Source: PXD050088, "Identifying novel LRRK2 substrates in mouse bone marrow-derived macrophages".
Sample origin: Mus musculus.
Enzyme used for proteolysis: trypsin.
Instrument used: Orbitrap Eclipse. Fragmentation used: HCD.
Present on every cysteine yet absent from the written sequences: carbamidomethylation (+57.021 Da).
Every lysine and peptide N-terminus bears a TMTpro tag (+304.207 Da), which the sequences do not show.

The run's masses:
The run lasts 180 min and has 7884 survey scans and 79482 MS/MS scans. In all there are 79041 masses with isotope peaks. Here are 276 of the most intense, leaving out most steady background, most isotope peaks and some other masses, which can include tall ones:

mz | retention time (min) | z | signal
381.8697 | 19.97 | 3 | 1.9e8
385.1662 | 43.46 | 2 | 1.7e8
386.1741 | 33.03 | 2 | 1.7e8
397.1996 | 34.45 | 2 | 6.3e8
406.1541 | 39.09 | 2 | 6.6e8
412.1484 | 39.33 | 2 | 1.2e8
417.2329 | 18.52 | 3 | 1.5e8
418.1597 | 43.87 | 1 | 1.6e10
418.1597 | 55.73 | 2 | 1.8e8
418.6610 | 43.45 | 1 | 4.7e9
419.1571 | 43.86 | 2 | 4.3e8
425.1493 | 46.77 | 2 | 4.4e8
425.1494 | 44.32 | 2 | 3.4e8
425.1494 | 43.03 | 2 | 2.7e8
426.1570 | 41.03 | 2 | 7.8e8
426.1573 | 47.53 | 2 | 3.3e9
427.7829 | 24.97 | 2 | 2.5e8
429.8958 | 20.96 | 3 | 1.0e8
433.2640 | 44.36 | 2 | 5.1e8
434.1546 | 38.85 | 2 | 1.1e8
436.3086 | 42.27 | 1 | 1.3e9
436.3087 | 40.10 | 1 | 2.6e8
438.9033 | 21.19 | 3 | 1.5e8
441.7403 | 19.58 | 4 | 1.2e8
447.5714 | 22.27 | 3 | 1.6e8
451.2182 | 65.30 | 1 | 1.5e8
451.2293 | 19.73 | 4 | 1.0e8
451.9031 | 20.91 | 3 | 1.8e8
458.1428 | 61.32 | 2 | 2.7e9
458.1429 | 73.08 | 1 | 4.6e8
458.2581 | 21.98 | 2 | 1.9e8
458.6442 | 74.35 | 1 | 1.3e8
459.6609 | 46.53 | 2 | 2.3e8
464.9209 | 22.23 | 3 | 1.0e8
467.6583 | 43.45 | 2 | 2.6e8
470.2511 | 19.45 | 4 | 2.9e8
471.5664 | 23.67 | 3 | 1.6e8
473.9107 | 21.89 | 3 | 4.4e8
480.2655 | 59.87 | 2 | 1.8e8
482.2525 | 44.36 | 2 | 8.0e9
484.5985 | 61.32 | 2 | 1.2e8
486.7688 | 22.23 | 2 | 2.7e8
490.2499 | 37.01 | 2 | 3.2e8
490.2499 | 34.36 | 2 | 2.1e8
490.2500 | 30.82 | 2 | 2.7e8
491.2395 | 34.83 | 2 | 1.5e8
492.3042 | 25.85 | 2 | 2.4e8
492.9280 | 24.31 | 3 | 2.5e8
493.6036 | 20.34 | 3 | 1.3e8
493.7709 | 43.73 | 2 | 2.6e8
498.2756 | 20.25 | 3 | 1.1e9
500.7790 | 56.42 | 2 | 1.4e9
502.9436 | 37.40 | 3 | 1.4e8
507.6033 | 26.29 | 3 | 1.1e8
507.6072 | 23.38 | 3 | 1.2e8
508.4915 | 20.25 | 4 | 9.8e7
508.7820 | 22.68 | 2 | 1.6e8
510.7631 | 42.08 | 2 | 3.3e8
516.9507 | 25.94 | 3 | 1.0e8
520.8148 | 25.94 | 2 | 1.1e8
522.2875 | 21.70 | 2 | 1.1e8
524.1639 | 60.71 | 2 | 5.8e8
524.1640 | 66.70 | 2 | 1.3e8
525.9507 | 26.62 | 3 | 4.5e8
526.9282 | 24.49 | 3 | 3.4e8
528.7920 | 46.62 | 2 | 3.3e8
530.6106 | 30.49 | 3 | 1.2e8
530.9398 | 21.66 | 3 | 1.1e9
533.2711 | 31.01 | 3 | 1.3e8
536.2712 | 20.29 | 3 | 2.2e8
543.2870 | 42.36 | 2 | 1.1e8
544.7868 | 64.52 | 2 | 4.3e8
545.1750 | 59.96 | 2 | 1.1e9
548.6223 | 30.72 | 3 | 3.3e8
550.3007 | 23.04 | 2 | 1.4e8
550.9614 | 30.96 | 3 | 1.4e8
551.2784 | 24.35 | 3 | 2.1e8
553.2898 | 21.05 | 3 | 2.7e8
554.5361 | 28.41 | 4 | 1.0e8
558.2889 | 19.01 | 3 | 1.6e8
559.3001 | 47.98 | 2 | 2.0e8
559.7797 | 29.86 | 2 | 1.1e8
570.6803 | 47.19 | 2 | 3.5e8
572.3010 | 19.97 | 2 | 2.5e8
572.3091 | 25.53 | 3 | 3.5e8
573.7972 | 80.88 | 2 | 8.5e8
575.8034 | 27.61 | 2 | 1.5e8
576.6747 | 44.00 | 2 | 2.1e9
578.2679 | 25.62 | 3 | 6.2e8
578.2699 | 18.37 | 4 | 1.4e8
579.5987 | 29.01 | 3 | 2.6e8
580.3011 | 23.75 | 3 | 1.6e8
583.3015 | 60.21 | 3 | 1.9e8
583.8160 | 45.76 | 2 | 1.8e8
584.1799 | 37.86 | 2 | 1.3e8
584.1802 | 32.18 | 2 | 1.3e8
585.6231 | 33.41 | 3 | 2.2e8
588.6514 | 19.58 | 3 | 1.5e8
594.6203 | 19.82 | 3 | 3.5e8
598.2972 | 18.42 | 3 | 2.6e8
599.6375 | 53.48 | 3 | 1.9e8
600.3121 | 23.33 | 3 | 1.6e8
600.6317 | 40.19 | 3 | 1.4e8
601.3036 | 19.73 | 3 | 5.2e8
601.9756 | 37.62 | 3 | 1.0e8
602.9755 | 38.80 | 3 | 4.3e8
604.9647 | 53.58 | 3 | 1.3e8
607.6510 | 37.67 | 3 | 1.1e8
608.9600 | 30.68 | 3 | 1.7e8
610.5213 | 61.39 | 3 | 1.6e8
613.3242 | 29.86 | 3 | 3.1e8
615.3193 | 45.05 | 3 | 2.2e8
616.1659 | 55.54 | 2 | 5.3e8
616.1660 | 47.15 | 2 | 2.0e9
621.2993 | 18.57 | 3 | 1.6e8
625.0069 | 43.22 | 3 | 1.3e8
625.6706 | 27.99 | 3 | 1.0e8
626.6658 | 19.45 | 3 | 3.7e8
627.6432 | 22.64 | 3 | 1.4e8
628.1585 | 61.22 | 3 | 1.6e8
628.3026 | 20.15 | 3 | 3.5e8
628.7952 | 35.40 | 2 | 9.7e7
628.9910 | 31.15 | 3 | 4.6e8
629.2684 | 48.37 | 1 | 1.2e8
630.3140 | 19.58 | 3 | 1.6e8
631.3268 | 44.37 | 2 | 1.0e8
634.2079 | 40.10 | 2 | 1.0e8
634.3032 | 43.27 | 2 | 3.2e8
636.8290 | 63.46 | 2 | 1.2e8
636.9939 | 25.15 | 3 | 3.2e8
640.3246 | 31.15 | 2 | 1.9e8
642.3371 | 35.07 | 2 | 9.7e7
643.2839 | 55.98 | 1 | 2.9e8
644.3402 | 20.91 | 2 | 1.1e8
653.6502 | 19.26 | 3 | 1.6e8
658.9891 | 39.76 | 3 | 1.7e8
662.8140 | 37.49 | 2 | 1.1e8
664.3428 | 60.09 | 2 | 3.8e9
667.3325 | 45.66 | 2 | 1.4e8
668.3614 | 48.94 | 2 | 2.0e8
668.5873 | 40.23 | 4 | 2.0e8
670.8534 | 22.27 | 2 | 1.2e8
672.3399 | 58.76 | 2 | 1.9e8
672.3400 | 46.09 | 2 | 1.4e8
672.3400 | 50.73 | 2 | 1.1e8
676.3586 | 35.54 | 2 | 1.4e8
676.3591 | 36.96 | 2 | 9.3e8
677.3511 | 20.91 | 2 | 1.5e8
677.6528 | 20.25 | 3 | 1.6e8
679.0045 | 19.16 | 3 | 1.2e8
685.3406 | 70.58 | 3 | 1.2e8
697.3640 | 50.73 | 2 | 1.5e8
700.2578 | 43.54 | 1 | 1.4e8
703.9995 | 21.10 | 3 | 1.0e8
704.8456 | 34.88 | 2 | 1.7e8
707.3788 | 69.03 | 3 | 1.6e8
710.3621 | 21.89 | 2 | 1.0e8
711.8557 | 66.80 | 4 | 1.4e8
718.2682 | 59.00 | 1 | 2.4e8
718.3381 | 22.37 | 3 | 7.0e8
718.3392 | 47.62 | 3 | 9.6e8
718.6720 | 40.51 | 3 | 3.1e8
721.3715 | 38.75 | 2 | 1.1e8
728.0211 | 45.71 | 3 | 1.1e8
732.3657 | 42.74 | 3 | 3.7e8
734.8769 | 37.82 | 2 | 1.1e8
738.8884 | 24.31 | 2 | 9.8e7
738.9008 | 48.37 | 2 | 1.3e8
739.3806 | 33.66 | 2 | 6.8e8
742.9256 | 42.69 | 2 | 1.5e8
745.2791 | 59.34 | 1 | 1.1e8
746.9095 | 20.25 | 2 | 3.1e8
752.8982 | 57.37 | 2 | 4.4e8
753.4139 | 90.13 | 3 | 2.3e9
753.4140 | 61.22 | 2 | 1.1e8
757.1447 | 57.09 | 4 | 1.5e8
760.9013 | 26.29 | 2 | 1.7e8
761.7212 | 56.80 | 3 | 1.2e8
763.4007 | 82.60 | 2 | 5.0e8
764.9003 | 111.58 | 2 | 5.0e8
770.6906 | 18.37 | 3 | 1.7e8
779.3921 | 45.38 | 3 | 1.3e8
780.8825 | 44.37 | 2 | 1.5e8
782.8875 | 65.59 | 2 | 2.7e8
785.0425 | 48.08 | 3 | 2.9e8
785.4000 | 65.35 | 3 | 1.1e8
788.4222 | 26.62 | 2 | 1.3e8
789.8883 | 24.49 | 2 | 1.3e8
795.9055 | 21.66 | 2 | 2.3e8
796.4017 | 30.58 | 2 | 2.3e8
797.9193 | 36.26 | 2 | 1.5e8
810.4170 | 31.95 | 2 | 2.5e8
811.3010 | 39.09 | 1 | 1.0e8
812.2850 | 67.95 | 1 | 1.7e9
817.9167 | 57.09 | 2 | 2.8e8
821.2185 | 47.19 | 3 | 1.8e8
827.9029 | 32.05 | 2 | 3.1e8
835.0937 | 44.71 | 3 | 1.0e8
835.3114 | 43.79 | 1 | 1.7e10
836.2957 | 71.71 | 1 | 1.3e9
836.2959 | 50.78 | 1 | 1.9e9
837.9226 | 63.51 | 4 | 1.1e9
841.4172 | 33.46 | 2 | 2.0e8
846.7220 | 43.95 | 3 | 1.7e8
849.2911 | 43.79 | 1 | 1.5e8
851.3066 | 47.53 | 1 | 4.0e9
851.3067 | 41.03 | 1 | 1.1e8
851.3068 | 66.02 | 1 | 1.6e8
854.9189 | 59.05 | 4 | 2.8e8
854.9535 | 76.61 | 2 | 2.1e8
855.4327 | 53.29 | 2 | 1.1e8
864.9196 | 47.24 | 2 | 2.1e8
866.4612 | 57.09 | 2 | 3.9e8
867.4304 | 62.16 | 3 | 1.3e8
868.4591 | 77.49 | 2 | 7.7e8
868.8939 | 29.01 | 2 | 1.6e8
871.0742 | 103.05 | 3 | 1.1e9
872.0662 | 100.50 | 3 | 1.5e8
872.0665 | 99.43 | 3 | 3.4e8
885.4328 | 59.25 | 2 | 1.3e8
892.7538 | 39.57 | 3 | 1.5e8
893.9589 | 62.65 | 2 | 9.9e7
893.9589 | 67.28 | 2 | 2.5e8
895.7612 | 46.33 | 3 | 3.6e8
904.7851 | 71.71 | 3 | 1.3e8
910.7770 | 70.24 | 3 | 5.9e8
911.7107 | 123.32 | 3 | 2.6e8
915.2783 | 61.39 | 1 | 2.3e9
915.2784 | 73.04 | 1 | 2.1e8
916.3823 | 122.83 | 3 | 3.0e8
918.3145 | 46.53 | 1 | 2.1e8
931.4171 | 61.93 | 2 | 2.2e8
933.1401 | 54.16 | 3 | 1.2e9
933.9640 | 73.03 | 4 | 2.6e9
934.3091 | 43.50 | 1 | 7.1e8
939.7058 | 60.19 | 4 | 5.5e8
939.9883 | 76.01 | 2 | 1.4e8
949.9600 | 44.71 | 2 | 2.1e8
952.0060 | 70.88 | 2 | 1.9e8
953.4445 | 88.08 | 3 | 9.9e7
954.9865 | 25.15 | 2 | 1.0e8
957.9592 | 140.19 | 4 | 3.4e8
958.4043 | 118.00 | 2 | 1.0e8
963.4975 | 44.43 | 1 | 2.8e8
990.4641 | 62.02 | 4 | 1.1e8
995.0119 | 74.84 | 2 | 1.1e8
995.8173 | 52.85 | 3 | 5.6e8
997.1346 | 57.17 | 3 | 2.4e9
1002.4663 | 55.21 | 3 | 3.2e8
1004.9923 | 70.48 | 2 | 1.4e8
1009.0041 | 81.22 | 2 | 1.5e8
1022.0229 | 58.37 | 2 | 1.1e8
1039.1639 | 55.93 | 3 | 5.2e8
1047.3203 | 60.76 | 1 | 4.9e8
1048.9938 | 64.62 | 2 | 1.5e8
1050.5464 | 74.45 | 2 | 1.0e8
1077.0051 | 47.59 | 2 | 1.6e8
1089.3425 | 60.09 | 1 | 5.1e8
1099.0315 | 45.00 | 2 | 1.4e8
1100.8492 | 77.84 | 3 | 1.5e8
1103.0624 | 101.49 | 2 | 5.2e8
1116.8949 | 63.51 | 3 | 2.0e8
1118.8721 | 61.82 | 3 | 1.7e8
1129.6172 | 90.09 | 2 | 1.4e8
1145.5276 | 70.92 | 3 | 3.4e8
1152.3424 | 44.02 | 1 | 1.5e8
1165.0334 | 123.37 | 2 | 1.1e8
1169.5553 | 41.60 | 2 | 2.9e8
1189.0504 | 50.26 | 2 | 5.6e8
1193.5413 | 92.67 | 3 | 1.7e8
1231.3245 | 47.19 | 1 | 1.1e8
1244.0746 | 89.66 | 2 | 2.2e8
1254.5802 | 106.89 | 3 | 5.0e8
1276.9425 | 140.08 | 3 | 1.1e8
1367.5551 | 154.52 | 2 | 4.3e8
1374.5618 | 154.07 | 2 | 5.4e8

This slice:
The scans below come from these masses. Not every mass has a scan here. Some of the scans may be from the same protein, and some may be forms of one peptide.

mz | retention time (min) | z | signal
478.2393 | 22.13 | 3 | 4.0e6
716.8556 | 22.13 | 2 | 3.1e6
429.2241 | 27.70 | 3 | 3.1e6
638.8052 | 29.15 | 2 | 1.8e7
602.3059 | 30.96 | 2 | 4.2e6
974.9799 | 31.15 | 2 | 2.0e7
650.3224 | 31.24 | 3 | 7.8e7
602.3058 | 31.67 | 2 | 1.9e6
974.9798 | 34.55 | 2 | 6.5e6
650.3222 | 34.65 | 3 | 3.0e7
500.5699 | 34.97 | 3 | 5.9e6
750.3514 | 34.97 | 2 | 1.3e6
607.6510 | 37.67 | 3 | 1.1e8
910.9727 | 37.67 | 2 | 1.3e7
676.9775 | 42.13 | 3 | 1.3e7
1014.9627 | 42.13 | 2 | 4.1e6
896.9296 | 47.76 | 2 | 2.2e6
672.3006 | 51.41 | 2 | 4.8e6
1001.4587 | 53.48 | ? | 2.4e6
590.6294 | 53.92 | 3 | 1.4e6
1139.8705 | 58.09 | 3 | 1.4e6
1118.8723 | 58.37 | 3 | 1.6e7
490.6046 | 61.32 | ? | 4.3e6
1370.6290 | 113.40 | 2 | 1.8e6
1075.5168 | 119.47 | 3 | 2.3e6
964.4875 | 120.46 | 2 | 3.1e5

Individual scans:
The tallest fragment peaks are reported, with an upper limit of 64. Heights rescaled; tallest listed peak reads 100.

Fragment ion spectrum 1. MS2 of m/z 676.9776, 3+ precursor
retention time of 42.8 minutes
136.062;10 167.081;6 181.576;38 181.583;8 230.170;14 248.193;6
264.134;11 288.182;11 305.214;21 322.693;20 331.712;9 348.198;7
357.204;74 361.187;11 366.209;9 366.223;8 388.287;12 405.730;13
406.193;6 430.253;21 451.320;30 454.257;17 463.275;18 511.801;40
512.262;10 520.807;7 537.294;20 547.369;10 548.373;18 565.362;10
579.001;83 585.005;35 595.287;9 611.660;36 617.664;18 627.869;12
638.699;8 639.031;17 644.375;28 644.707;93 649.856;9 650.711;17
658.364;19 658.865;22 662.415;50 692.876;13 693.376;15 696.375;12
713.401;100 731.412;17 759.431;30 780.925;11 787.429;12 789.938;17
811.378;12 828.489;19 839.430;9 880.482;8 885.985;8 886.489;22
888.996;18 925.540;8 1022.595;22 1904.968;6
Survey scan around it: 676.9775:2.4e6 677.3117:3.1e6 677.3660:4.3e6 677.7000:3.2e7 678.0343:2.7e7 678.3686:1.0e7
Fragment assignments:
  288.182 b2++
  305.214 tag ion
  322.693 b3-H3PO4++
  331.712 y3++
  366.223 y4-H3PO4++
  406.193 b4-H3PO4++
  451.320 y1+
  463.275 y6-H3PO4++
  511.801 y7-H3PO4++
  512.262 y6++
  547.369 a2+
  565.362 y2+
  644.375 b3-H3PO4+
  662.415 y3+
  811.378 b4-H3PO4+
  828.489 y5-H3PO4+
  925.540 y6-H3PO4+
  1022.595 y7-H3PO4+
Sequence: RNS(ph)S(ph)PPPS(ph)PNK
Match confidence: very high
From: Plasma membrane calcium-transporting ATPase 1 (Atp2b1, G5E829)

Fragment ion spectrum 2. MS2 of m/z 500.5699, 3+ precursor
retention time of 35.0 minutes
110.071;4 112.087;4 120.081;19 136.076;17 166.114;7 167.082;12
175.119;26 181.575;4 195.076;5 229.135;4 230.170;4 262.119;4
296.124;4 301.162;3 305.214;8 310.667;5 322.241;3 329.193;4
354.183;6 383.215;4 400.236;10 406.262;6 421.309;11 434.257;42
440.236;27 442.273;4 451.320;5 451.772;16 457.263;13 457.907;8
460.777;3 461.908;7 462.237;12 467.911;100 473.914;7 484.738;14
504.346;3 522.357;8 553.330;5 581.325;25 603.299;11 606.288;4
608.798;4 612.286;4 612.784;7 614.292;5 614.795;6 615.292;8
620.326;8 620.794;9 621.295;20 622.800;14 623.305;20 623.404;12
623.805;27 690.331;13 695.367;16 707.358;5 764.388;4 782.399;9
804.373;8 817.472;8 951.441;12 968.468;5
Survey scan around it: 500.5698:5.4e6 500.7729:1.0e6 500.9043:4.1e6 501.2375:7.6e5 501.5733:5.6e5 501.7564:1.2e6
Fragment assignments:
  112.087 immonium R-NH3
  120.081 immonium F
  136.076 immonium Y
  166.114 y2++
  175.119 y1+
  229.135 y4-H3PO4++
  262.119 internal FN
  305.214 tag ion
  310.667 y5-H3PO4++
  354.183 y6-H3PO4++
  406.262 a1+
  434.257 b1+
  457.263 y4-H3PO4+
  467.911 precursor-H3PO4+++
  484.738 y8-H3PO4++
  553.330 a2+
  581.325 b2+
  620.326 y5-H3PO4+
  695.367 b3+
  707.358 y6-H3PO4+
  764.388 b4-H2O+
  782.399 b4+
  968.468 y8-H3PO4+
Sequence: EFNSYGS(ph)RR
Match confidence: very high
From: Cytoplasmic aconitate hydratase (Aco1, P28271)

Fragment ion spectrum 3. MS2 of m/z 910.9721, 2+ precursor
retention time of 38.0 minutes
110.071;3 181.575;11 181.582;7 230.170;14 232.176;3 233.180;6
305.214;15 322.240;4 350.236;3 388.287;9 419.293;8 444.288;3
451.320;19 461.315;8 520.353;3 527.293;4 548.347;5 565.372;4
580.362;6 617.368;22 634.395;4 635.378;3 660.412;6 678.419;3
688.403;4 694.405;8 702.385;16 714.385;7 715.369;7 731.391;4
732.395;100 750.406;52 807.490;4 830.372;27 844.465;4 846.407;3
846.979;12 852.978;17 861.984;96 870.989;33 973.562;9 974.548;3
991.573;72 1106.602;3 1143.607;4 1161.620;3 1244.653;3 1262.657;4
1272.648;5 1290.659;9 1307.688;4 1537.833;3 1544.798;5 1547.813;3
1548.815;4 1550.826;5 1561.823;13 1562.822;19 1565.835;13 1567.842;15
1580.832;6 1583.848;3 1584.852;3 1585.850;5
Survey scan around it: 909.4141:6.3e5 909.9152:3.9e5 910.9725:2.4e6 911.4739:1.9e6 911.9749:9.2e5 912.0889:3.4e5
Fragment assignments:
  305.214 tag ion
  451.320 y1+
  461.315 b1+
  520.353 a2+
  548.347 b2+
  580.362 y2+
  617.368 b3-H3PO4+
  694.405 y3+
  732.395 b4-H3PO4+
  807.490 y4+
  830.372 b4+
  861.984 precursor-H3PO4++
  973.562 y6-H2O+
  974.548 y6-NH3+
  991.573 y6+
  1106.602 y7+
  1143.607 b8-H3PO4+
  1262.657 y9-H3PO4+
  1272.648 b9-H3PO4+
Sequence: RSS(ph)DPSLNEK
Match confidence: high
From: Phosphatidylinositol-3,5-bisphosphate 3-phosphatase MTMR3 (Mtmr3, Q8K296)

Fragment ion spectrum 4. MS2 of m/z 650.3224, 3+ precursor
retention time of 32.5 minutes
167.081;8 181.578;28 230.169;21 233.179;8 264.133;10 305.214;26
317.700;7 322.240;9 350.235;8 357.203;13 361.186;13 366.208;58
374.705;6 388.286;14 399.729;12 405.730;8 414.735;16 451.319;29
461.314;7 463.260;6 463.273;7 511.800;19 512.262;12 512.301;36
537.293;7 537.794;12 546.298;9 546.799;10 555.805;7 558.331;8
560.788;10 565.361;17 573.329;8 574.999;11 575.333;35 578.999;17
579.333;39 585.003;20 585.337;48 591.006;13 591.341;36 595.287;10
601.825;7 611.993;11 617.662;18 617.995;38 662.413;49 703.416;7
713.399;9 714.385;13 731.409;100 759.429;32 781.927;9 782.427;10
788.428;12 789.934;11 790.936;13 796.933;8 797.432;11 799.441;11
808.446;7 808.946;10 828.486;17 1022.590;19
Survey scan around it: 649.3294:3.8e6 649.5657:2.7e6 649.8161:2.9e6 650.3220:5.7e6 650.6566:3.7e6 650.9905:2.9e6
Against scan 1, this peptide measures about 79.97 Da lighter. The peaks in common include scan 1's y1+, y2+, y3+ and y6++.
Fragment assignments:
  305.214 tag ion
  366.208 b4-H3PO4++
  414.735 b5-H3PO4++
  451.319 y1+
  461.314 b1+
  463.260 b6-H3PO4++
  463.273 y6-H3PO4++
  511.800 y7-H3PO4++
  512.262 y6++
  558.331 b2-NH3+
  565.361 y2+
  595.287 b8-H3PO4++
  617.662 precursor-H3PO4+++
  617.995 precursor-H3PO4+++ M+1
  662.413 y3+
  731.409 b4-H3PO4+
  828.486 y5-H3PO4+
Sequence: RNSS(ph)PPPS(ph)PNK
Match confidence: high
From: Plasma membrane calcium-transporting ATPase 1 (Atp2b1, G5E829)

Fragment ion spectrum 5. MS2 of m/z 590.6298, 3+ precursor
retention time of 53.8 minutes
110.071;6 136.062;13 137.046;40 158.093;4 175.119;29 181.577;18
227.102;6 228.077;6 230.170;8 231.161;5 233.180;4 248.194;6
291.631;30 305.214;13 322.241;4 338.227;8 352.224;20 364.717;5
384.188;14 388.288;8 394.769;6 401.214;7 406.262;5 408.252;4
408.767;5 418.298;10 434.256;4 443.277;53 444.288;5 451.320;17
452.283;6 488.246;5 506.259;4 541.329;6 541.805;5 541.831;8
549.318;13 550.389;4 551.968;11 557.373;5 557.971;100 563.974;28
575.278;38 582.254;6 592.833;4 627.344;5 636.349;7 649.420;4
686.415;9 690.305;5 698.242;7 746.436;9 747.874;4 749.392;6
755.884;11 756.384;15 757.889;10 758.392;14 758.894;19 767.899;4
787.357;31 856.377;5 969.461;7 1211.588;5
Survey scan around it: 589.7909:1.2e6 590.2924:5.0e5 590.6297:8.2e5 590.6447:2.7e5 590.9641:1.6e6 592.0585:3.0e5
Fragment assignments:
  158.093 y1-NH3+
  175.119 y1+
  227.102 internal PE
  231.161 b1++
  305.214 tag ion
  352.224 b3++
  384.188 y3-NH3+
  401.214 y3+
  408.767 b4++
  443.277 b5-H3PO4++
  488.246 y4+
  549.318 b7-H3PO4++
  557.373 b2-NH3+
  557.971 precursor-H3PO4+++
  575.278 y5+
  592.833 b8-H3PO4++
  636.349 b9-H3PO4++
  686.415 b3-NH3+
  690.305 y6+
  749.392 b11-H3PO4++
  787.357 y7+
  856.377 y8-H3PO4+
  969.461 y9-H3PO4+
  1211.588 y11-H3PO4+
Sequence: RLEIS(ph)PDSSPER
Match confidence: very high
From: Plakophilin-2 (Pkp2, Q9CQ73)

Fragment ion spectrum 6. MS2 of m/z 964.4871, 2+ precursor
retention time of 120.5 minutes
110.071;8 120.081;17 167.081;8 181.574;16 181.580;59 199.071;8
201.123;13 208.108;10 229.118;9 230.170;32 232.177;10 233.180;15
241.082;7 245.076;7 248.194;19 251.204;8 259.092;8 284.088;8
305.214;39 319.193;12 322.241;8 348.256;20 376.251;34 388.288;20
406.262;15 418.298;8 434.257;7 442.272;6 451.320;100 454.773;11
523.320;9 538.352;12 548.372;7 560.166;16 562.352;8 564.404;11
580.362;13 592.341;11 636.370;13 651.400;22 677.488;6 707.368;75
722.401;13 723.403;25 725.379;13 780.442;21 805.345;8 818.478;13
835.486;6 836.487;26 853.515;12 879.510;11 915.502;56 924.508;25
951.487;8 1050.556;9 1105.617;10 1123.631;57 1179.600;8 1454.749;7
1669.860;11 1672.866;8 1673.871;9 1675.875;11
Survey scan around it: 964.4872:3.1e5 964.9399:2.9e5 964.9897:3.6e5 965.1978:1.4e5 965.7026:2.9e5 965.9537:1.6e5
Fragment assignments:
  120.081 immonium F
  201.123 internal VE-CO
  229.118 internal VE
  305.214 tag ion
  348.256 a1+
  376.251 b1+
  451.320 y1+
  523.320 b2+
  562.352 y2-H2O+
  580.362 y2+
  592.341 b3-H3PO4+
  651.400 y3+
  707.368 b4-H3PO4+
  780.442 y4+
  805.345 b4+
  879.510 y5+
  915.502 precursor-H3PO4++
  951.487 b6-H3PO4+
  1050.556 b7-H3PO4+
  1105.617 y7-H2O+
  1123.631 y7+
  1179.600 b8-H3PO4+
  1454.749 y10-H3PO4+
Sequence: AFS(ph)DPFVEAEK
Match confidence: very high
From: Heat shock 70 kDa protein 4 (Hspa4, Q61316)

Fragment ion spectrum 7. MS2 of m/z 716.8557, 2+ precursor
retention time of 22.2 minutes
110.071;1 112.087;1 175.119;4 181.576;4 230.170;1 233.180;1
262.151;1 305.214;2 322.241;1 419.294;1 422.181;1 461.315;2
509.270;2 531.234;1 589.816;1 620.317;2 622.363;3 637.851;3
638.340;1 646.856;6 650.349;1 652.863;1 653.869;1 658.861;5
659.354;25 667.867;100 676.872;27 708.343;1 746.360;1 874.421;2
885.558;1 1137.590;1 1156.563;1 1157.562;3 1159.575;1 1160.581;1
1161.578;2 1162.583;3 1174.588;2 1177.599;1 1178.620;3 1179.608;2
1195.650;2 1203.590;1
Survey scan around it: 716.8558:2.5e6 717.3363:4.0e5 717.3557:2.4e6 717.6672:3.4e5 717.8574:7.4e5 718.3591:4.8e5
Fragment assignments:
  112.087 immonium R-NH3
  175.119 y1+
  262.151 y2+
  305.214 tag ion
  422.181 y3+
  461.315 b1+
  620.317 y5+
  667.867 precursor-H3PO4++
  708.343 precursor-NH3++
  746.360 y7-H3PO4+
  874.421 y8-H3PO4+
Sequence: RQGS(ph)VVCSR
Match confidence: very high
From: FERM domain-containing protein 8 (Frmd8, Q3UFK8)

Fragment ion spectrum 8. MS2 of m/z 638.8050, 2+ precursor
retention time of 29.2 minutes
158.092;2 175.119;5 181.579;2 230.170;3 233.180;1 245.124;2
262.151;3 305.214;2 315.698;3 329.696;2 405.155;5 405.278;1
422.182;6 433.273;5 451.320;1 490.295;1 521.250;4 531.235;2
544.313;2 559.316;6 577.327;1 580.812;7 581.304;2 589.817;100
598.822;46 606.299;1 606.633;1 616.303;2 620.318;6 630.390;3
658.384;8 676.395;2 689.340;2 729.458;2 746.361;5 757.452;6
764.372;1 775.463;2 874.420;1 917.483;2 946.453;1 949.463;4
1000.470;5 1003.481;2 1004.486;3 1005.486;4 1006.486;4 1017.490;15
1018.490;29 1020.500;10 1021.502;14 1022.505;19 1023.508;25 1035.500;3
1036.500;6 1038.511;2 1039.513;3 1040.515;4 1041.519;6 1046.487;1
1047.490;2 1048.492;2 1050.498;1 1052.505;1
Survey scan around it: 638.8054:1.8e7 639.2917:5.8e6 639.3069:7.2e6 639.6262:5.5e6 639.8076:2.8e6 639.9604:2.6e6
Against scan 7, this peptide measures about 156.10 Da lighter. Recurring here: that scan's y1+, y2+, y3+ and y5+.
Fragment assignments:
  158.092 y1-NH3+
  175.119 y1+
  245.124 y2-NH3+
  262.151 y2+
  305.214 tag ion
  405.155 y3-NH3+
  405.278 a1+
  422.182 y3+
  433.273 b1+
  490.295 b2+
  521.250 y4+
  559.316 b3-H3PO4+
  589.817 precursor-H3PO4++
  620.318 y5+
  658.384 b4-H3PO4+
  689.340 y6-H3PO4+
  746.361 y7-H3PO4+
  757.452 b5-H3PO4+
  917.483 b6-H3PO4+
Sequence: QGS(ph)VVCSR
Match confidence: very high
From: FERM domain-containing protein 8 (Frmd8, Q3UFK8)

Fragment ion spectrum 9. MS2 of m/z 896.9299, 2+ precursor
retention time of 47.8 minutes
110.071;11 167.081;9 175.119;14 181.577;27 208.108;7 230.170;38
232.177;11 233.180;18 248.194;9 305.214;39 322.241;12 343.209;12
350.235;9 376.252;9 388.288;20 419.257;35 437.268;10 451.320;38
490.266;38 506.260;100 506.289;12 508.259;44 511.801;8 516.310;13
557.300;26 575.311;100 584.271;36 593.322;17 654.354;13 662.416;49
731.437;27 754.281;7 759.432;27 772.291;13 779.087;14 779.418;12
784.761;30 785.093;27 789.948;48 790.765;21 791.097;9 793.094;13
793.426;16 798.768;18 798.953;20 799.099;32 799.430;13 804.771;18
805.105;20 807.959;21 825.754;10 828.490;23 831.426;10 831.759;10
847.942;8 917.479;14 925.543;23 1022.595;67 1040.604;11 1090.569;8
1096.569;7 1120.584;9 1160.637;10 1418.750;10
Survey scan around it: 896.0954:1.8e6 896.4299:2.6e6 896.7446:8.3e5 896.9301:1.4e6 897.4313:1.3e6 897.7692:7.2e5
Fragment assignments:
  305.214 tag ion
  419.257 b1+
  451.320 y1+
  506.289 b2+
  511.801 y7-H3PO4++
  575.311 b3-H3PO4+
  662.416 y3+
  731.437 y4-H3PO4+
  828.490 y5-H3PO4+
  847.942 precursor-H3PO4++
  925.543 y6-H3PO4+
  1022.595 y7-H3PO4+
Sequence: NSS(ph)PPPS(ph)PNK
Match confidence: very high
From: Plasma membrane calcium-transporting ATPase 1 (Atp2b1, G5E829)

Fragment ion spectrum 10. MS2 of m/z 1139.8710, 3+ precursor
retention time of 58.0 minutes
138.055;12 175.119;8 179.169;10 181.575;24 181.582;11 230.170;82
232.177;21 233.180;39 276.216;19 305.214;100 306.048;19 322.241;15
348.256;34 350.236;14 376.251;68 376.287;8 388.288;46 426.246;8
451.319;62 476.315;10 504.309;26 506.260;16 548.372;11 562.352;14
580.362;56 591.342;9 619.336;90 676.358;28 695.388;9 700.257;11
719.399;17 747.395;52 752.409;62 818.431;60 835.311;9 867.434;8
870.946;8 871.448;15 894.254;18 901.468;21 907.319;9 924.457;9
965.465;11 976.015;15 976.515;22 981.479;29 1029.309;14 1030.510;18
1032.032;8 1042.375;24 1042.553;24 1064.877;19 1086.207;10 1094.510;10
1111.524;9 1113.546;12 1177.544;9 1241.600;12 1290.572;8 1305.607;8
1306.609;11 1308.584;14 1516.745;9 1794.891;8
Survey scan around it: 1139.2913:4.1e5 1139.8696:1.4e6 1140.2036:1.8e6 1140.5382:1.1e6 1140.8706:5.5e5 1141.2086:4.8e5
Fragment assignments:
  305.214 tag ion
  348.256 a1+
  376.251 b1+
  451.319 y1+
  476.315 a2+
  504.309 b2+
  562.352 y2-H2O+
  580.362 y2+
  591.342 a3+
  619.336 b3+
  676.358 b4+
  695.388 y3+
  719.399 a5+
  747.395 b5+
  752.409 y4+
  818.431 b6+
  867.434 y5+
  870.946 y11-H3PO4++
  871.448 y11-H3PO4++ M+1
  901.468 b7-CH4SO+
  924.457 y6+
  965.465 b7+
  976.015 y13-H3PO4++
  976.515 y13-H3PO4++ M+1
  981.479 y7+
  1030.510 b8-CH4SO+
  1094.510 b8+
  1177.544 b9-CH4SO+
  1305.607 b10-CH4SO+
  1306.609 b10-CH4SO+ M+1
  1308.584 y10-H3PO4+
Sequence: AQDGAAM(ox)EM(ox)QPLKS(ph)EEGGDGDEK
Match confidence: very high
From: Plasma membrane calcium-transporting ATPase 1 (Atp2b1, G5E829)

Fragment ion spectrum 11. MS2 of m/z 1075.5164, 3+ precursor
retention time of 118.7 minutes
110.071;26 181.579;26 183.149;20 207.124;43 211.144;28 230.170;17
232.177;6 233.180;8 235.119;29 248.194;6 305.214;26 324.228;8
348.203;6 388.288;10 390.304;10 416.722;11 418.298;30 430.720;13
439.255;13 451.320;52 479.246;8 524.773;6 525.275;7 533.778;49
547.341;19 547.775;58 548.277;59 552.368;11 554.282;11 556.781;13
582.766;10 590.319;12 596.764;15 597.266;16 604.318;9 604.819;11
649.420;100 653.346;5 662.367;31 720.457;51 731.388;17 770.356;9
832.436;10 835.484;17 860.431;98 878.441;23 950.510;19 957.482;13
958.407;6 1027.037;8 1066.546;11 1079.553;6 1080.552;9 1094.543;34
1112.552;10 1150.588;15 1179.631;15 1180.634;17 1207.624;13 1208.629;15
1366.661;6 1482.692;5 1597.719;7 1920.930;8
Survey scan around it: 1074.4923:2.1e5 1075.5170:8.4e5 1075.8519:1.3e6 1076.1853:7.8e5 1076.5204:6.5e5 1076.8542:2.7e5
Fragment assignments:
  110.071 immonium H
  183.149 internal IP-CO
  207.124 internal PH-CO
  211.144 internal IP
  235.119 internal PH
  305.214 tag ion
  324.228 internal IPL
  348.203 internal PHI
  390.304 a1+
  418.298 b1+
  439.255 internal PLID
  451.320 y1+
  547.341 b2+
  547.775 b7-H3PO4++
  548.277 b7-H3PO4++ M+1
  552.368 y2+
  554.282 internal PLIDD
  596.764 b7++
  597.266 b7++ M+1
  604.318 b8-H3PO4++
  604.819 b8-H3PO4++ M+1
  649.420 y3+
  662.367 b3+
  720.457 y4+
  731.388 b4-H3PO4+
  835.484 y5+
  860.431 b5-H3PO4+
  950.510 y6+
  957.482 b6-H3PO4+
  958.407 b5+
  1079.553 y7+
  1094.543 b7-H3PO4+
  1150.588 y8+
  1207.624 b8-H3PO4+
  1208.629 b8-H3PO4+ M+1
  1366.661 y10+
Sequence: IEDS(ph)EPHIPLIDDTDAEDDAPTK
Match confidence: very high
From: Plasma membrane calcium-transporting ATPase 1 (Atp2b1, G5E829)

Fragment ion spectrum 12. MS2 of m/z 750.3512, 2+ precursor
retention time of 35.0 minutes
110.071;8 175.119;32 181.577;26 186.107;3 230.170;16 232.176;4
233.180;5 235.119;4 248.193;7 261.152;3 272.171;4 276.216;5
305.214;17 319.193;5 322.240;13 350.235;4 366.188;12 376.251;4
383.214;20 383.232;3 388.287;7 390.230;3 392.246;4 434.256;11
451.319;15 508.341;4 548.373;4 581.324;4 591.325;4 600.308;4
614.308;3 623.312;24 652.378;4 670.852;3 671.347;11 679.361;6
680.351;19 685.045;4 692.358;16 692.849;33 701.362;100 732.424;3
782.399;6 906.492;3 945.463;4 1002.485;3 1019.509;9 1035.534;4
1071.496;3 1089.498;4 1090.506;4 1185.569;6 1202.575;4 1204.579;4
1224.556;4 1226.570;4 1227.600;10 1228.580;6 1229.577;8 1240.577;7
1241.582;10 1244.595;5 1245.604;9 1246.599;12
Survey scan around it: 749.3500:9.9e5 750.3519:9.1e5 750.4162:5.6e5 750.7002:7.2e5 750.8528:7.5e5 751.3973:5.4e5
Same neutral mass as scan 2, in a different charge state and at about the same time. Shared peaks include scan 2's b1+, b2+, b4+ and y1+.
Fragment assignments:
  175.119 y1+
  305.214 tag ion
  434.256 b1+
  581.324 b2+
  614.308 b8-H3PO4++
  701.362 precursor-H3PO4++
  782.399 b4+
  945.463 b5+
  1002.485 b6+
  1071.496 b7-H3PO4+
  1227.600 b8-H3PO4+
Sequence: EFNSYGS(ph)RR
Match confidence: very high
From: Cytoplasmic aconitate hydratase (Aco1, P28271)

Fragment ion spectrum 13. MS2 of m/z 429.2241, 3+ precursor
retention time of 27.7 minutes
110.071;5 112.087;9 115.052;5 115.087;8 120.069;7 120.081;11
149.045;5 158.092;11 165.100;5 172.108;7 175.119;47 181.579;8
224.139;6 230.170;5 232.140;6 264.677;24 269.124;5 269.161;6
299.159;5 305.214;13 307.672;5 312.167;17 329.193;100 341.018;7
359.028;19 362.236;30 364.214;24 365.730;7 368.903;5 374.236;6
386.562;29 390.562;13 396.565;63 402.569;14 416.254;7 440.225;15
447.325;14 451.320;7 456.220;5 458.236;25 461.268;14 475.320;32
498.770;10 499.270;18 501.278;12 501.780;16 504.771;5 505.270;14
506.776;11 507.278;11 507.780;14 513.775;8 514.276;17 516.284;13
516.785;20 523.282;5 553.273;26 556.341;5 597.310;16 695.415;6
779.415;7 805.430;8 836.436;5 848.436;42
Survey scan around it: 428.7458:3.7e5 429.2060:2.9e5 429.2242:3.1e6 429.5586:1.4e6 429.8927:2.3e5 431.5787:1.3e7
Fragment assignments:
  112.087 immonium R-NH3
  158.092 y1-NH3+
  165.100 y3++
  175.119 y1+
  232.140 y2+
  299.159 y5-NH3++
  305.214 tag ion
  307.672 y5++
  312.167 y3-NH3+
  329.193 y3+
  364.214 y6++
  365.730 b4-H3PO4++
  396.565 precursor-H3PO4+++
  440.225 y4-H2O+
  458.236 y4+
  461.268 b2-H3PO4+
  597.310 y5-NH3+
Sequence: SS(ph)LREPGR
Match confidence: low
Other possibilities: S(ph)SLREPGR - low
The site of the modification is ambiguous.
From: Plakophilin-2 (Pkp2, Q9CQ73)

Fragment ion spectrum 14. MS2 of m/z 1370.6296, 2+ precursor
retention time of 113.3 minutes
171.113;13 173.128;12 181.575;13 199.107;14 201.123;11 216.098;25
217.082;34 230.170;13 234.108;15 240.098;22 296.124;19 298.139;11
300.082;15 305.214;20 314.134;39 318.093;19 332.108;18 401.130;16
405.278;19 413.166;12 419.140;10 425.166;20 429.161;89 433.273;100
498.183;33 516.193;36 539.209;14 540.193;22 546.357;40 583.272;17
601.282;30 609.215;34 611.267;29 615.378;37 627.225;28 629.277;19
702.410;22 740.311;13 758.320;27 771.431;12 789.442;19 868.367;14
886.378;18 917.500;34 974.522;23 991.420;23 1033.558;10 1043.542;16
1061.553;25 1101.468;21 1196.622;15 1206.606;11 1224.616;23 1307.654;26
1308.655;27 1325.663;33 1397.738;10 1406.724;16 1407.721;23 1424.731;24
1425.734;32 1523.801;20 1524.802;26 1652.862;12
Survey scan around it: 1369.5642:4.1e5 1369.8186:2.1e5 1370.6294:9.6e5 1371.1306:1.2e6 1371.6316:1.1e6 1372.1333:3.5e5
Fragment assignments:
  216.098 y2-H2O+
  217.082 y2-NH3+
  234.108 y2+
  296.124 internal PTD-H2O
  300.082 internal DDS-H2O
  305.214 tag ion
  314.134 internal PTD
  318.093 internal DDS
  332.108 internal TDD
  405.278 a1+
  419.140 internal TDDS
  429.161 internal PTDD
  433.273 b1+
  516.193 internal PTDDS
  546.357 b2+
  615.378 b3-H3PO4+
  629.277 internal PTDDSL
  702.410 b4-H3PO4+
  789.442 b5-H3PO4+
  917.500 b6-H3PO4+
  974.522 b7-H3PO4+
  991.420 y9+
  1061.553 b8-H3PO4+
  1101.468 y10-H2O+
  1224.616 b9-H3PO4+
  1325.663 b10-H3PO4+
  1424.731 b11-H3PO4+
  1425.734 b11-H3PO4+ M+1
  1523.801 b12-H3PO4+
  1524.802 b12-H3PO4+ M+1
Sequence: QLS(ph)SSQGSYTVVQPTDDSLEQS
Match confidence: moderate
Other possibilities: QLSSS(ph)QGSYTVVQPTDDSLEQS - very low; QLSS(ph)SQGSYTVVQPTDDSLEQS - very low
The site of the modification is ambiguous.
From: FERM domain-containing protein 8 (Frmd8, Q3UFK8)

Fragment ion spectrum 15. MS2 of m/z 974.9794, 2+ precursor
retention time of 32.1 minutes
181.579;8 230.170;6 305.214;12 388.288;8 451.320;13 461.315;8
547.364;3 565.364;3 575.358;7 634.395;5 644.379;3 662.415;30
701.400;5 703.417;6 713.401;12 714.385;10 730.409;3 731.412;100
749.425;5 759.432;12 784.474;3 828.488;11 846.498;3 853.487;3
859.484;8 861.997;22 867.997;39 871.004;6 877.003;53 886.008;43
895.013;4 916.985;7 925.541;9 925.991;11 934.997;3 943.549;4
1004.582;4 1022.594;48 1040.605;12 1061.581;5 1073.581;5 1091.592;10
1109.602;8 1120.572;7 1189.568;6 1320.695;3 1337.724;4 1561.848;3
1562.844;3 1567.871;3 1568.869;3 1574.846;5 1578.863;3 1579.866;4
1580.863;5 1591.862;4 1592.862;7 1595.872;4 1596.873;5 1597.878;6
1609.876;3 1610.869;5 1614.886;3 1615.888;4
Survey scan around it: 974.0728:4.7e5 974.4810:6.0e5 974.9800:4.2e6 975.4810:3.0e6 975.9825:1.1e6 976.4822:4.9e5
The same neutral mass as scan 4, at another charge and at about the same time. Shared peaks include that scan's b1+, y1+, y2+ and y3+.
Fragment assignments:
  305.214 tag ion
  451.320 y1+
  461.315 b1+
  547.364 a2+
  565.364 y2+
  575.358 b2+
  634.395 a3+
  644.379 b3-H2O+
  662.415 y3+
  731.412 b4-H3PO4+
  828.488 y5-H3PO4+
  925.541 y6-H3PO4+
  925.991 precursor-H3PO4++
  1022.594 y7-H3PO4+
  1120.572 y7+
  1189.568 b8-H3PO4+
Sequence: RNSS(ph)PPPS(ph)PNK
Match confidence: high
Other possibilities: RNS(ph)SPPPS(ph)PNK - very low
The site of the modification is ambiguous.
From: Plasma membrane calcium-transporting ATPase 1 (Atp2b1, G5E829)

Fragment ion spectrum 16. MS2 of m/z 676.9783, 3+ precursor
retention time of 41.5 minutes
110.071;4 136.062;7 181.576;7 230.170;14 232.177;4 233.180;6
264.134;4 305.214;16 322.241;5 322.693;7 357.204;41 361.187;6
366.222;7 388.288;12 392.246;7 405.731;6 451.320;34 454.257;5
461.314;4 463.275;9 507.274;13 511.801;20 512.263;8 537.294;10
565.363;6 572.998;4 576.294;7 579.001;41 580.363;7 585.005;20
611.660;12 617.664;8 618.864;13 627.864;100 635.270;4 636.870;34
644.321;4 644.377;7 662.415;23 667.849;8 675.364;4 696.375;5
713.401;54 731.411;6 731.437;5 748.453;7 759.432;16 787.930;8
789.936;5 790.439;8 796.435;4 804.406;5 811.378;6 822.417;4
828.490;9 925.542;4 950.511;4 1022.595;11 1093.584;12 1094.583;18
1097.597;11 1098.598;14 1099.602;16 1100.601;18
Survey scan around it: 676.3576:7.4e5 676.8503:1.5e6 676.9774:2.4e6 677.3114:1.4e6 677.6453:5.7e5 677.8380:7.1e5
Same precursor as scan 1. Recurring here: that scan's y1+, y2+, y3+ and y6++.
Fragment assignments:
  305.214 tag ion
  322.693 b3-H3PO4++
  366.222 y4-H3PO4++
  451.320 y1+
  461.314 b1+
  463.275 y6-H3PO4++
  511.801 y7-H3PO4++
  512.263 y6++
  565.363 y2+
  635.270 b8-H3PO4++
  644.321 precursor-H3PO4+++
  644.377 b3-H3PO4+
  662.415 y3+
  731.437 y4-H3PO4+
  811.378 b4-H3PO4+
  828.490 y5-H3PO4+
  925.542 y6-H3PO4+
  1022.595 y7-H3PO4+
Sequence: RNS(ph)S(ph)PPPS(ph)PNK
Match confidence: high
From: Plasma membrane calcium-transporting ATPase 1 (Atp2b1, G5E829)

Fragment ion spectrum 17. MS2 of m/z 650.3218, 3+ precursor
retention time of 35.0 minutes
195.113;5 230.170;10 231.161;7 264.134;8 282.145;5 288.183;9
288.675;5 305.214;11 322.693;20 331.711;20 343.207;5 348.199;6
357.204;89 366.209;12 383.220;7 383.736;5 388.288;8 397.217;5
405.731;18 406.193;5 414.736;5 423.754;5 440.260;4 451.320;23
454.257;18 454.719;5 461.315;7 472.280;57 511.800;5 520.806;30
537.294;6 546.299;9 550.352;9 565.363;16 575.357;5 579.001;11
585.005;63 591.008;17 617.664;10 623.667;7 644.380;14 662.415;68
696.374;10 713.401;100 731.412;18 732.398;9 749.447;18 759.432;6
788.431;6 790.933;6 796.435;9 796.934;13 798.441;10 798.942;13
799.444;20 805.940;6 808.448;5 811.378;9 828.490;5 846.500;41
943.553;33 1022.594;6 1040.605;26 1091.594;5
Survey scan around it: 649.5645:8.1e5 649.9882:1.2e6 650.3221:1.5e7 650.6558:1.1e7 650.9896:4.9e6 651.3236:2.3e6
The same neutral mass as scan 15, at another charge, but 3 min later. A modification may sit on another residue here, which would move the fragments between the two sites. Recurring here: scan 15's b1+, b2+, y1+, y2+ and y3+.
Fragment assignments:
  195.113 internal PP
  231.161 b1++
  264.134 internal PPS-H2O
  282.145 internal PPS
  288.183 b2++
  305.214 tag ion
  322.693 b3-H3PO4++
  331.711 y3++
  406.193 b4-H3PO4++
  423.754 y5++
  451.320 y1+
  454.719 b5-H3PO4++
  461.315 b1+
  472.280 y6++
  511.800 y7-H2O++
  520.806 y7++
  565.363 y2+
  575.357 b2+
  617.664 precursor-H3PO4+++
  644.380 b3-H3PO4+
  662.415 y3+
  749.447 y4+
  811.378 b4-H3PO4+
  828.490 y5-H2O+
  846.500 y5+
  943.553 y6+
  1022.594 y7-H2O+
  1040.605 y7+
Sequence: RNS(ph)S(ph)PPPSPNK
Match confidence: very high
From: Plasma membrane calcium-transporting ATPase 1 (Atp2b1, G5E829)

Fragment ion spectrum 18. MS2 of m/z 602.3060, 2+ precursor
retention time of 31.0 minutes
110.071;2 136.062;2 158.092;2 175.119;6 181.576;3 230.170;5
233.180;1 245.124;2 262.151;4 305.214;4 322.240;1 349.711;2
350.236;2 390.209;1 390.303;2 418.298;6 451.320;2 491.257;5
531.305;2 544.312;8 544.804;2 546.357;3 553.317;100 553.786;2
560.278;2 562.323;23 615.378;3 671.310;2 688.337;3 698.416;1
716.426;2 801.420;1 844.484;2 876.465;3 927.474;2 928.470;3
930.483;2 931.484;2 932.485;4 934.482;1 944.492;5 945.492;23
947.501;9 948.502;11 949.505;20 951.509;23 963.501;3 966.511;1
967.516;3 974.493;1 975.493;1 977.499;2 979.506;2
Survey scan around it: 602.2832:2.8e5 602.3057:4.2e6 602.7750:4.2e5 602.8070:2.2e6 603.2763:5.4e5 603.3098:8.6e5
Fragment assignments:
  158.092 y1-NH3+
  175.119 y1+
  245.124 y2-NH3+
  262.151 y2+
  305.214 tag ion
  390.209 y3+
  390.303 a1+
  418.298 b1+
  491.257 y4+
  546.357 b2+
  553.317 precursor-H3PO4++
  560.278 y5-H3PO4+
  615.378 b3-H3PO4+
  688.337 y6-H3PO4+
  716.426 b4-H3PO4+
  844.484 b5-H3PO4+
Sequence: LQS(ph)TQSR
Match confidence: very high
From: Plakophilin-2 (Pkp2, Q9CQ73)

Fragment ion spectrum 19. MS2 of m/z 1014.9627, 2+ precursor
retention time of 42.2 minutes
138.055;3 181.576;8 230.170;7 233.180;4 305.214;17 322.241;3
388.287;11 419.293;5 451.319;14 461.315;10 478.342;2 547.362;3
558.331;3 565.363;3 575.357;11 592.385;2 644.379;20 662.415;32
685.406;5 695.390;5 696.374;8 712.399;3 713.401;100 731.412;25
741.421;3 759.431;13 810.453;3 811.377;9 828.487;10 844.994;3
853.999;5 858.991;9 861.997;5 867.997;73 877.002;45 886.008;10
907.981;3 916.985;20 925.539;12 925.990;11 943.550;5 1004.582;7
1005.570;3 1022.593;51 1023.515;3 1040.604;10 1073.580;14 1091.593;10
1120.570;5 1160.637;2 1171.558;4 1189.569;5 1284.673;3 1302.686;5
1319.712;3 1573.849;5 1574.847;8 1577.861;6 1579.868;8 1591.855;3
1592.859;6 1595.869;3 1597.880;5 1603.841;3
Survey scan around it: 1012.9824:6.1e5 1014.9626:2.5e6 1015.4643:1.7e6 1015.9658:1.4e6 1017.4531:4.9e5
Same neutral mass as scan 1, in a different charge state. The peaks in common include scan 1's y1+, y2+ and y3+.
Fragment assignments:
  305.214 tag ion
  451.319 y1+
  461.315 b1+
  547.362 a2+
  558.331 b2-NH3+
  565.363 y2+
  575.357 b2+
  644.379 b3-H3PO4+
  662.415 y3+
  811.377 b4-H3PO4+
  828.487 y5-H3PO4+
  925.539 y6-H3PO4+
  1022.593 y7-H3PO4+
  1023.515 y6+
  1120.570 y7+
Sequence: RNS(ph)S(ph)PPPS(ph)PNK
Match confidence: very high
From: Plasma membrane calcium-transporting ATPase 1 (Atp2b1, G5E829)

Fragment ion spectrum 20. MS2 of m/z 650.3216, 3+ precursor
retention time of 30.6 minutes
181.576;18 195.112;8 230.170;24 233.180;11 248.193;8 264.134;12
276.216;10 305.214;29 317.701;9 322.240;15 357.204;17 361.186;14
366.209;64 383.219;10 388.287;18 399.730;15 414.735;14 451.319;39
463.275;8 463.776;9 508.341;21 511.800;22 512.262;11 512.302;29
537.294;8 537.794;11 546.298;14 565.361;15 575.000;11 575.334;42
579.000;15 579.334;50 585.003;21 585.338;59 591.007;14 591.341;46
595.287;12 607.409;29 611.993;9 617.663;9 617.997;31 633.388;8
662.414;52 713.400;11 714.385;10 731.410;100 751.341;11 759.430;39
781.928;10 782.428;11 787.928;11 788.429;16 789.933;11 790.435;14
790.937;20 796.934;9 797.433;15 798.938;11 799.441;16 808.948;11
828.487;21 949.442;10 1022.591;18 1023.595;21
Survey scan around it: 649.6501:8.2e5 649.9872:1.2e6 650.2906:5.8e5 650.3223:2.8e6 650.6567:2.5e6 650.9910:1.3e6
The same precursor as scan 17, but 4 min earlier. A modification may sit on another residue here, which would move the fragments between the two sites. Recurring here: that scan's y1+, y2+ and y3+.
Fragment assignments:
  305.214 tag ion
  366.209 b4-H3PO4++
  414.735 b5-H3PO4++
  451.319 y1+
  463.275 y6-H3PO4++
  463.776 y6-H3PO4++ M+1
  511.800 y7-H3PO4++
  512.262 y6++
  565.361 y2+
  595.287 b8-H3PO4++
  617.663 precursor-H3PO4+++
  662.414 y3+
  731.410 b4-H3PO4+
  828.487 y5-H3PO4+
  1022.591 y7-H3PO4+
  1023.595 y7-H3PO4+ M+1
Sequence: RNSS(ph)PPPS(ph)PNK
Match confidence: high
From: Plasma membrane calcium-transporting ATPase 1 (Atp2b1, G5E829)

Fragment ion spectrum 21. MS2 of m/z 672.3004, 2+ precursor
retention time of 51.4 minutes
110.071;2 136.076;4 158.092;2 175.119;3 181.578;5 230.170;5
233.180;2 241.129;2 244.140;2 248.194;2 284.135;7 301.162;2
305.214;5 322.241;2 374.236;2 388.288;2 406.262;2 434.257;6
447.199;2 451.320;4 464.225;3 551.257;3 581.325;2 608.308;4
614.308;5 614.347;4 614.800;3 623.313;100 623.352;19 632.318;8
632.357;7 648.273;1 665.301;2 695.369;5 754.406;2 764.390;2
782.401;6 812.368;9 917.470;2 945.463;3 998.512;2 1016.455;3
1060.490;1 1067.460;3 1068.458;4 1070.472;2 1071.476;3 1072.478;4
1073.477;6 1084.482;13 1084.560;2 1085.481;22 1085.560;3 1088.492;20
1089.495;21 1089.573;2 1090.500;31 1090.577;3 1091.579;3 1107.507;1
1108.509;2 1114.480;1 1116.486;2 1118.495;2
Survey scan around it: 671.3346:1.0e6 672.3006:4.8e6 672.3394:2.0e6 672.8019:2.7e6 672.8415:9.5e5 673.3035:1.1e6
Compared with scan 12, this peptide measures about 156.10 Da lighter. Recurring here: that scan's b1+, b2+, b4+, b5+ and y1+.
Fragment assignments:
  136.076 immonium Y
  158.092 y1-NH3+
  175.119 y1+
  244.140 y2-H3PO4+
  301.162 y3-H3PO4+
  305.214 tag ion
  406.262 a1+
  434.257 b1+
  464.225 y4-H3PO4+
  551.257 y5-H3PO4+
  581.325 b2+
  623.313 precursor-H3PO4++
  665.301 y6-H3PO4+
  695.369 b3+
  754.406 a4+
  764.390 b4-H2O+
  782.401 b4+
  812.368 y7-H3PO4+
  917.470 a5+
  945.463 b5+
Sequence: EFNSYGS(ph)R
Match confidence: very high
From: Cytoplasmic aconitate hydratase (Aco1, P28271)

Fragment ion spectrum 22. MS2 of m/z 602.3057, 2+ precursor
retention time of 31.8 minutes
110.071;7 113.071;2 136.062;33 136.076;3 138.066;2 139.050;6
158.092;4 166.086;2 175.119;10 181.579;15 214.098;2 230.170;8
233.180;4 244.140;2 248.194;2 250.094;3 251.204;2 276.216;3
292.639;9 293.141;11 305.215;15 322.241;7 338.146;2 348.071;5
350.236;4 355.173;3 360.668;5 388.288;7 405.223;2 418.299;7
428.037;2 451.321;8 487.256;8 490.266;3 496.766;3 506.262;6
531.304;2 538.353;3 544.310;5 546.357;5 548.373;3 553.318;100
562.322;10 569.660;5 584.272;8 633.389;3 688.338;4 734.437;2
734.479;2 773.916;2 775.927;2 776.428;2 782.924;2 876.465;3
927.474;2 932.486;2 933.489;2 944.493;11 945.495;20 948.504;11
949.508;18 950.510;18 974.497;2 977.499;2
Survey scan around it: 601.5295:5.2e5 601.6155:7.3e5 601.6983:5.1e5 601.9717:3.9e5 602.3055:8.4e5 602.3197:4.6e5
Same precursor as scan 18. A modification may sit on another residue here, which would move the fragments between the two sites. Recurring here: scan 18's b1+, b2+ and y1+.
Fragment assignments:
  158.092 y1-NH3+
  175.119 y1+
  244.140 y2-H3PO4+
  305.215 tag ion
  418.299 b1+
  546.357 b2+
  553.318 precursor-H3PO4++
  633.389 b3+
  688.338 y6-H3PO4+
  734.437 b4+
Sequence: LQSTQS(ph)R
Match confidence: very high
From: Plakophilin-2 (Pkp2, Q9CQ73)

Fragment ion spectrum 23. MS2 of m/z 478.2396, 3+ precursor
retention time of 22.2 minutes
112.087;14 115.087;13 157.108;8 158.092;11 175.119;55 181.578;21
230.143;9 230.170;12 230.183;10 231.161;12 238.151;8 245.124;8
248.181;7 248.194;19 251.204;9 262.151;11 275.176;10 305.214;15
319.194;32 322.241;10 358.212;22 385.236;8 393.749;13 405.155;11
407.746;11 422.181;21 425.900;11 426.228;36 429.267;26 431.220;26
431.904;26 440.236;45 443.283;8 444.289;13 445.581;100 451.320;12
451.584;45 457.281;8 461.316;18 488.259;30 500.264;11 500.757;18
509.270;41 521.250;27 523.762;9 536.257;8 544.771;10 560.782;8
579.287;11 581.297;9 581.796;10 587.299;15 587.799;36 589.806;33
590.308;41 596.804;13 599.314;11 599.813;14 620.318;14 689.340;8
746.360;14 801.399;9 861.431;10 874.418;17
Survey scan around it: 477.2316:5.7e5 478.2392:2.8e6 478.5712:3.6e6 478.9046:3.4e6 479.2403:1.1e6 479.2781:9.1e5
The same neutral mass as scan 7, at another charge and at about the same time. Recurring here: that scan's b1+, y1+, y2+, y3+ and y5+.
Fragment assignments:
  112.087 immonium R-NH3
  157.108 y1-H2O+
  158.092 y1-NH3+
  175.119 y1+
  231.161 b1++
  245.124 y2-NH3+
  262.151 y2+
  305.214 tag ion
  358.212 b4-H3PO4++
  405.155 y3-NH3+
  407.746 b5-H3PO4++
  422.181 y3+
  445.581 precursor-H3PO4+++
  457.281 b6-H3PO4++
  461.316 b1+
  521.250 y4+
  620.318 y5+
  689.340 y6-H3PO4+
  746.360 y7-H3PO4+
  874.418 y8-H3PO4+
Sequence: RQGS(ph)VVCSR
Match confidence: very high
From: FERM domain-containing protein 8 (Frmd8, Q3UFK8)

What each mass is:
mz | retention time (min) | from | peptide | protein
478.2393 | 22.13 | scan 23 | RQGS(ph)VVCSR | Frmd8
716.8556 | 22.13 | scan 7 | RQGS(ph)VVCSR | Frmd8
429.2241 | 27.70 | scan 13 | SS(ph)LREPGR (site uncertain) | Pkp2
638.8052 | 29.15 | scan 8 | QGS(ph)VVCSR | Frmd8
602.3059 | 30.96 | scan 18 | LQS(ph)TQSR | Pkp2
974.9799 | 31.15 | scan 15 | RNSS(ph)PPPS(ph)PNK (site uncertain) | Atp2b1
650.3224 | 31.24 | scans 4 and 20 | RNSS(ph)PPPS(ph)PNK | Atp2b1
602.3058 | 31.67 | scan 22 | LQSTQS(ph)R | Pkp2
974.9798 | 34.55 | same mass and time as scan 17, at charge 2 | RNS(ph)S(ph)PPPSPNK | Atp2b1
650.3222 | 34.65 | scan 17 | RNS(ph)S(ph)PPPSPNK | Atp2b1
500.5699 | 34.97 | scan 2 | EFNSYGS(ph)RR | Aco1
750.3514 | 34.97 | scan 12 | EFNSYGS(ph)RR | Aco1
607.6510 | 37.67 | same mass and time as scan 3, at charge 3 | RSS(ph)DPSLNEK | Mtmr3
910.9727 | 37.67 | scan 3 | RSS(ph)DPSLNEK | Mtmr3
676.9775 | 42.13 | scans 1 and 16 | RNS(ph)S(ph)PPPS(ph)PNK | Atp2b1
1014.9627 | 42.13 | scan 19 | RNS(ph)S(ph)PPPS(ph)PNK | Atp2b1
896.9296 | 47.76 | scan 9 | NSS(ph)PPPS(ph)PNK | Atp2b1
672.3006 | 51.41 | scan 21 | EFNSYGS(ph)R | Aco1
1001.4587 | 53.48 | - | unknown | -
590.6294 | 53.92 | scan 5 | RLEIS(ph)PDSSPER | Pkp2
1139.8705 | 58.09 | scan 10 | AQDGAAM(ox)EM(ox)QPLKS(ph)EEGGDGDEK | Atp2b1
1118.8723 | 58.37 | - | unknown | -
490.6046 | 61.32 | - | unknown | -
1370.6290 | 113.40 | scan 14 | QLS(ph)SSQGSYTVVQPTDDSLEQS (site uncertain) | Frmd8
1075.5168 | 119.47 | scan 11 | IEDS(ph)EPHIPLIDDTDAEDDAPTK | Atp2b1
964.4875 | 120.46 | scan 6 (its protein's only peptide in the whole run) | AFS(ph)DPFVEAEK | Hspa4 (rests on one peptide)

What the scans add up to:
- Scans 1, 4, 9, 10, 11, 15, 16, 17, 19 and 20: 4 peptides of Plasma membrane calcium-transporting ATPase 1 (Atp2b1, G5E829). These scans cover residues 325-347 and 1152-1185 of its 1220 residues.
- Scans 2, 12 and 21: 2 peptides of Cytoplasmic aconitate hydratase (Aco1, P28271). These scans cover residues 705-713 of its 889 residues.
- Scans 5, 13, 18 and 22: 3 peptides of Plakophilin-2 (Pkp2, Q9CQ73). These scans cover residues 147-158, 249-255 and 268-275 of its 795 residues.
- Scans 7, 8, 14 and 23: 3 peptides of FERM domain-containing protein 8 (Frmd8, Q3UFK8). These scans cover residues 406-414 and 445-466 of its 466 residues.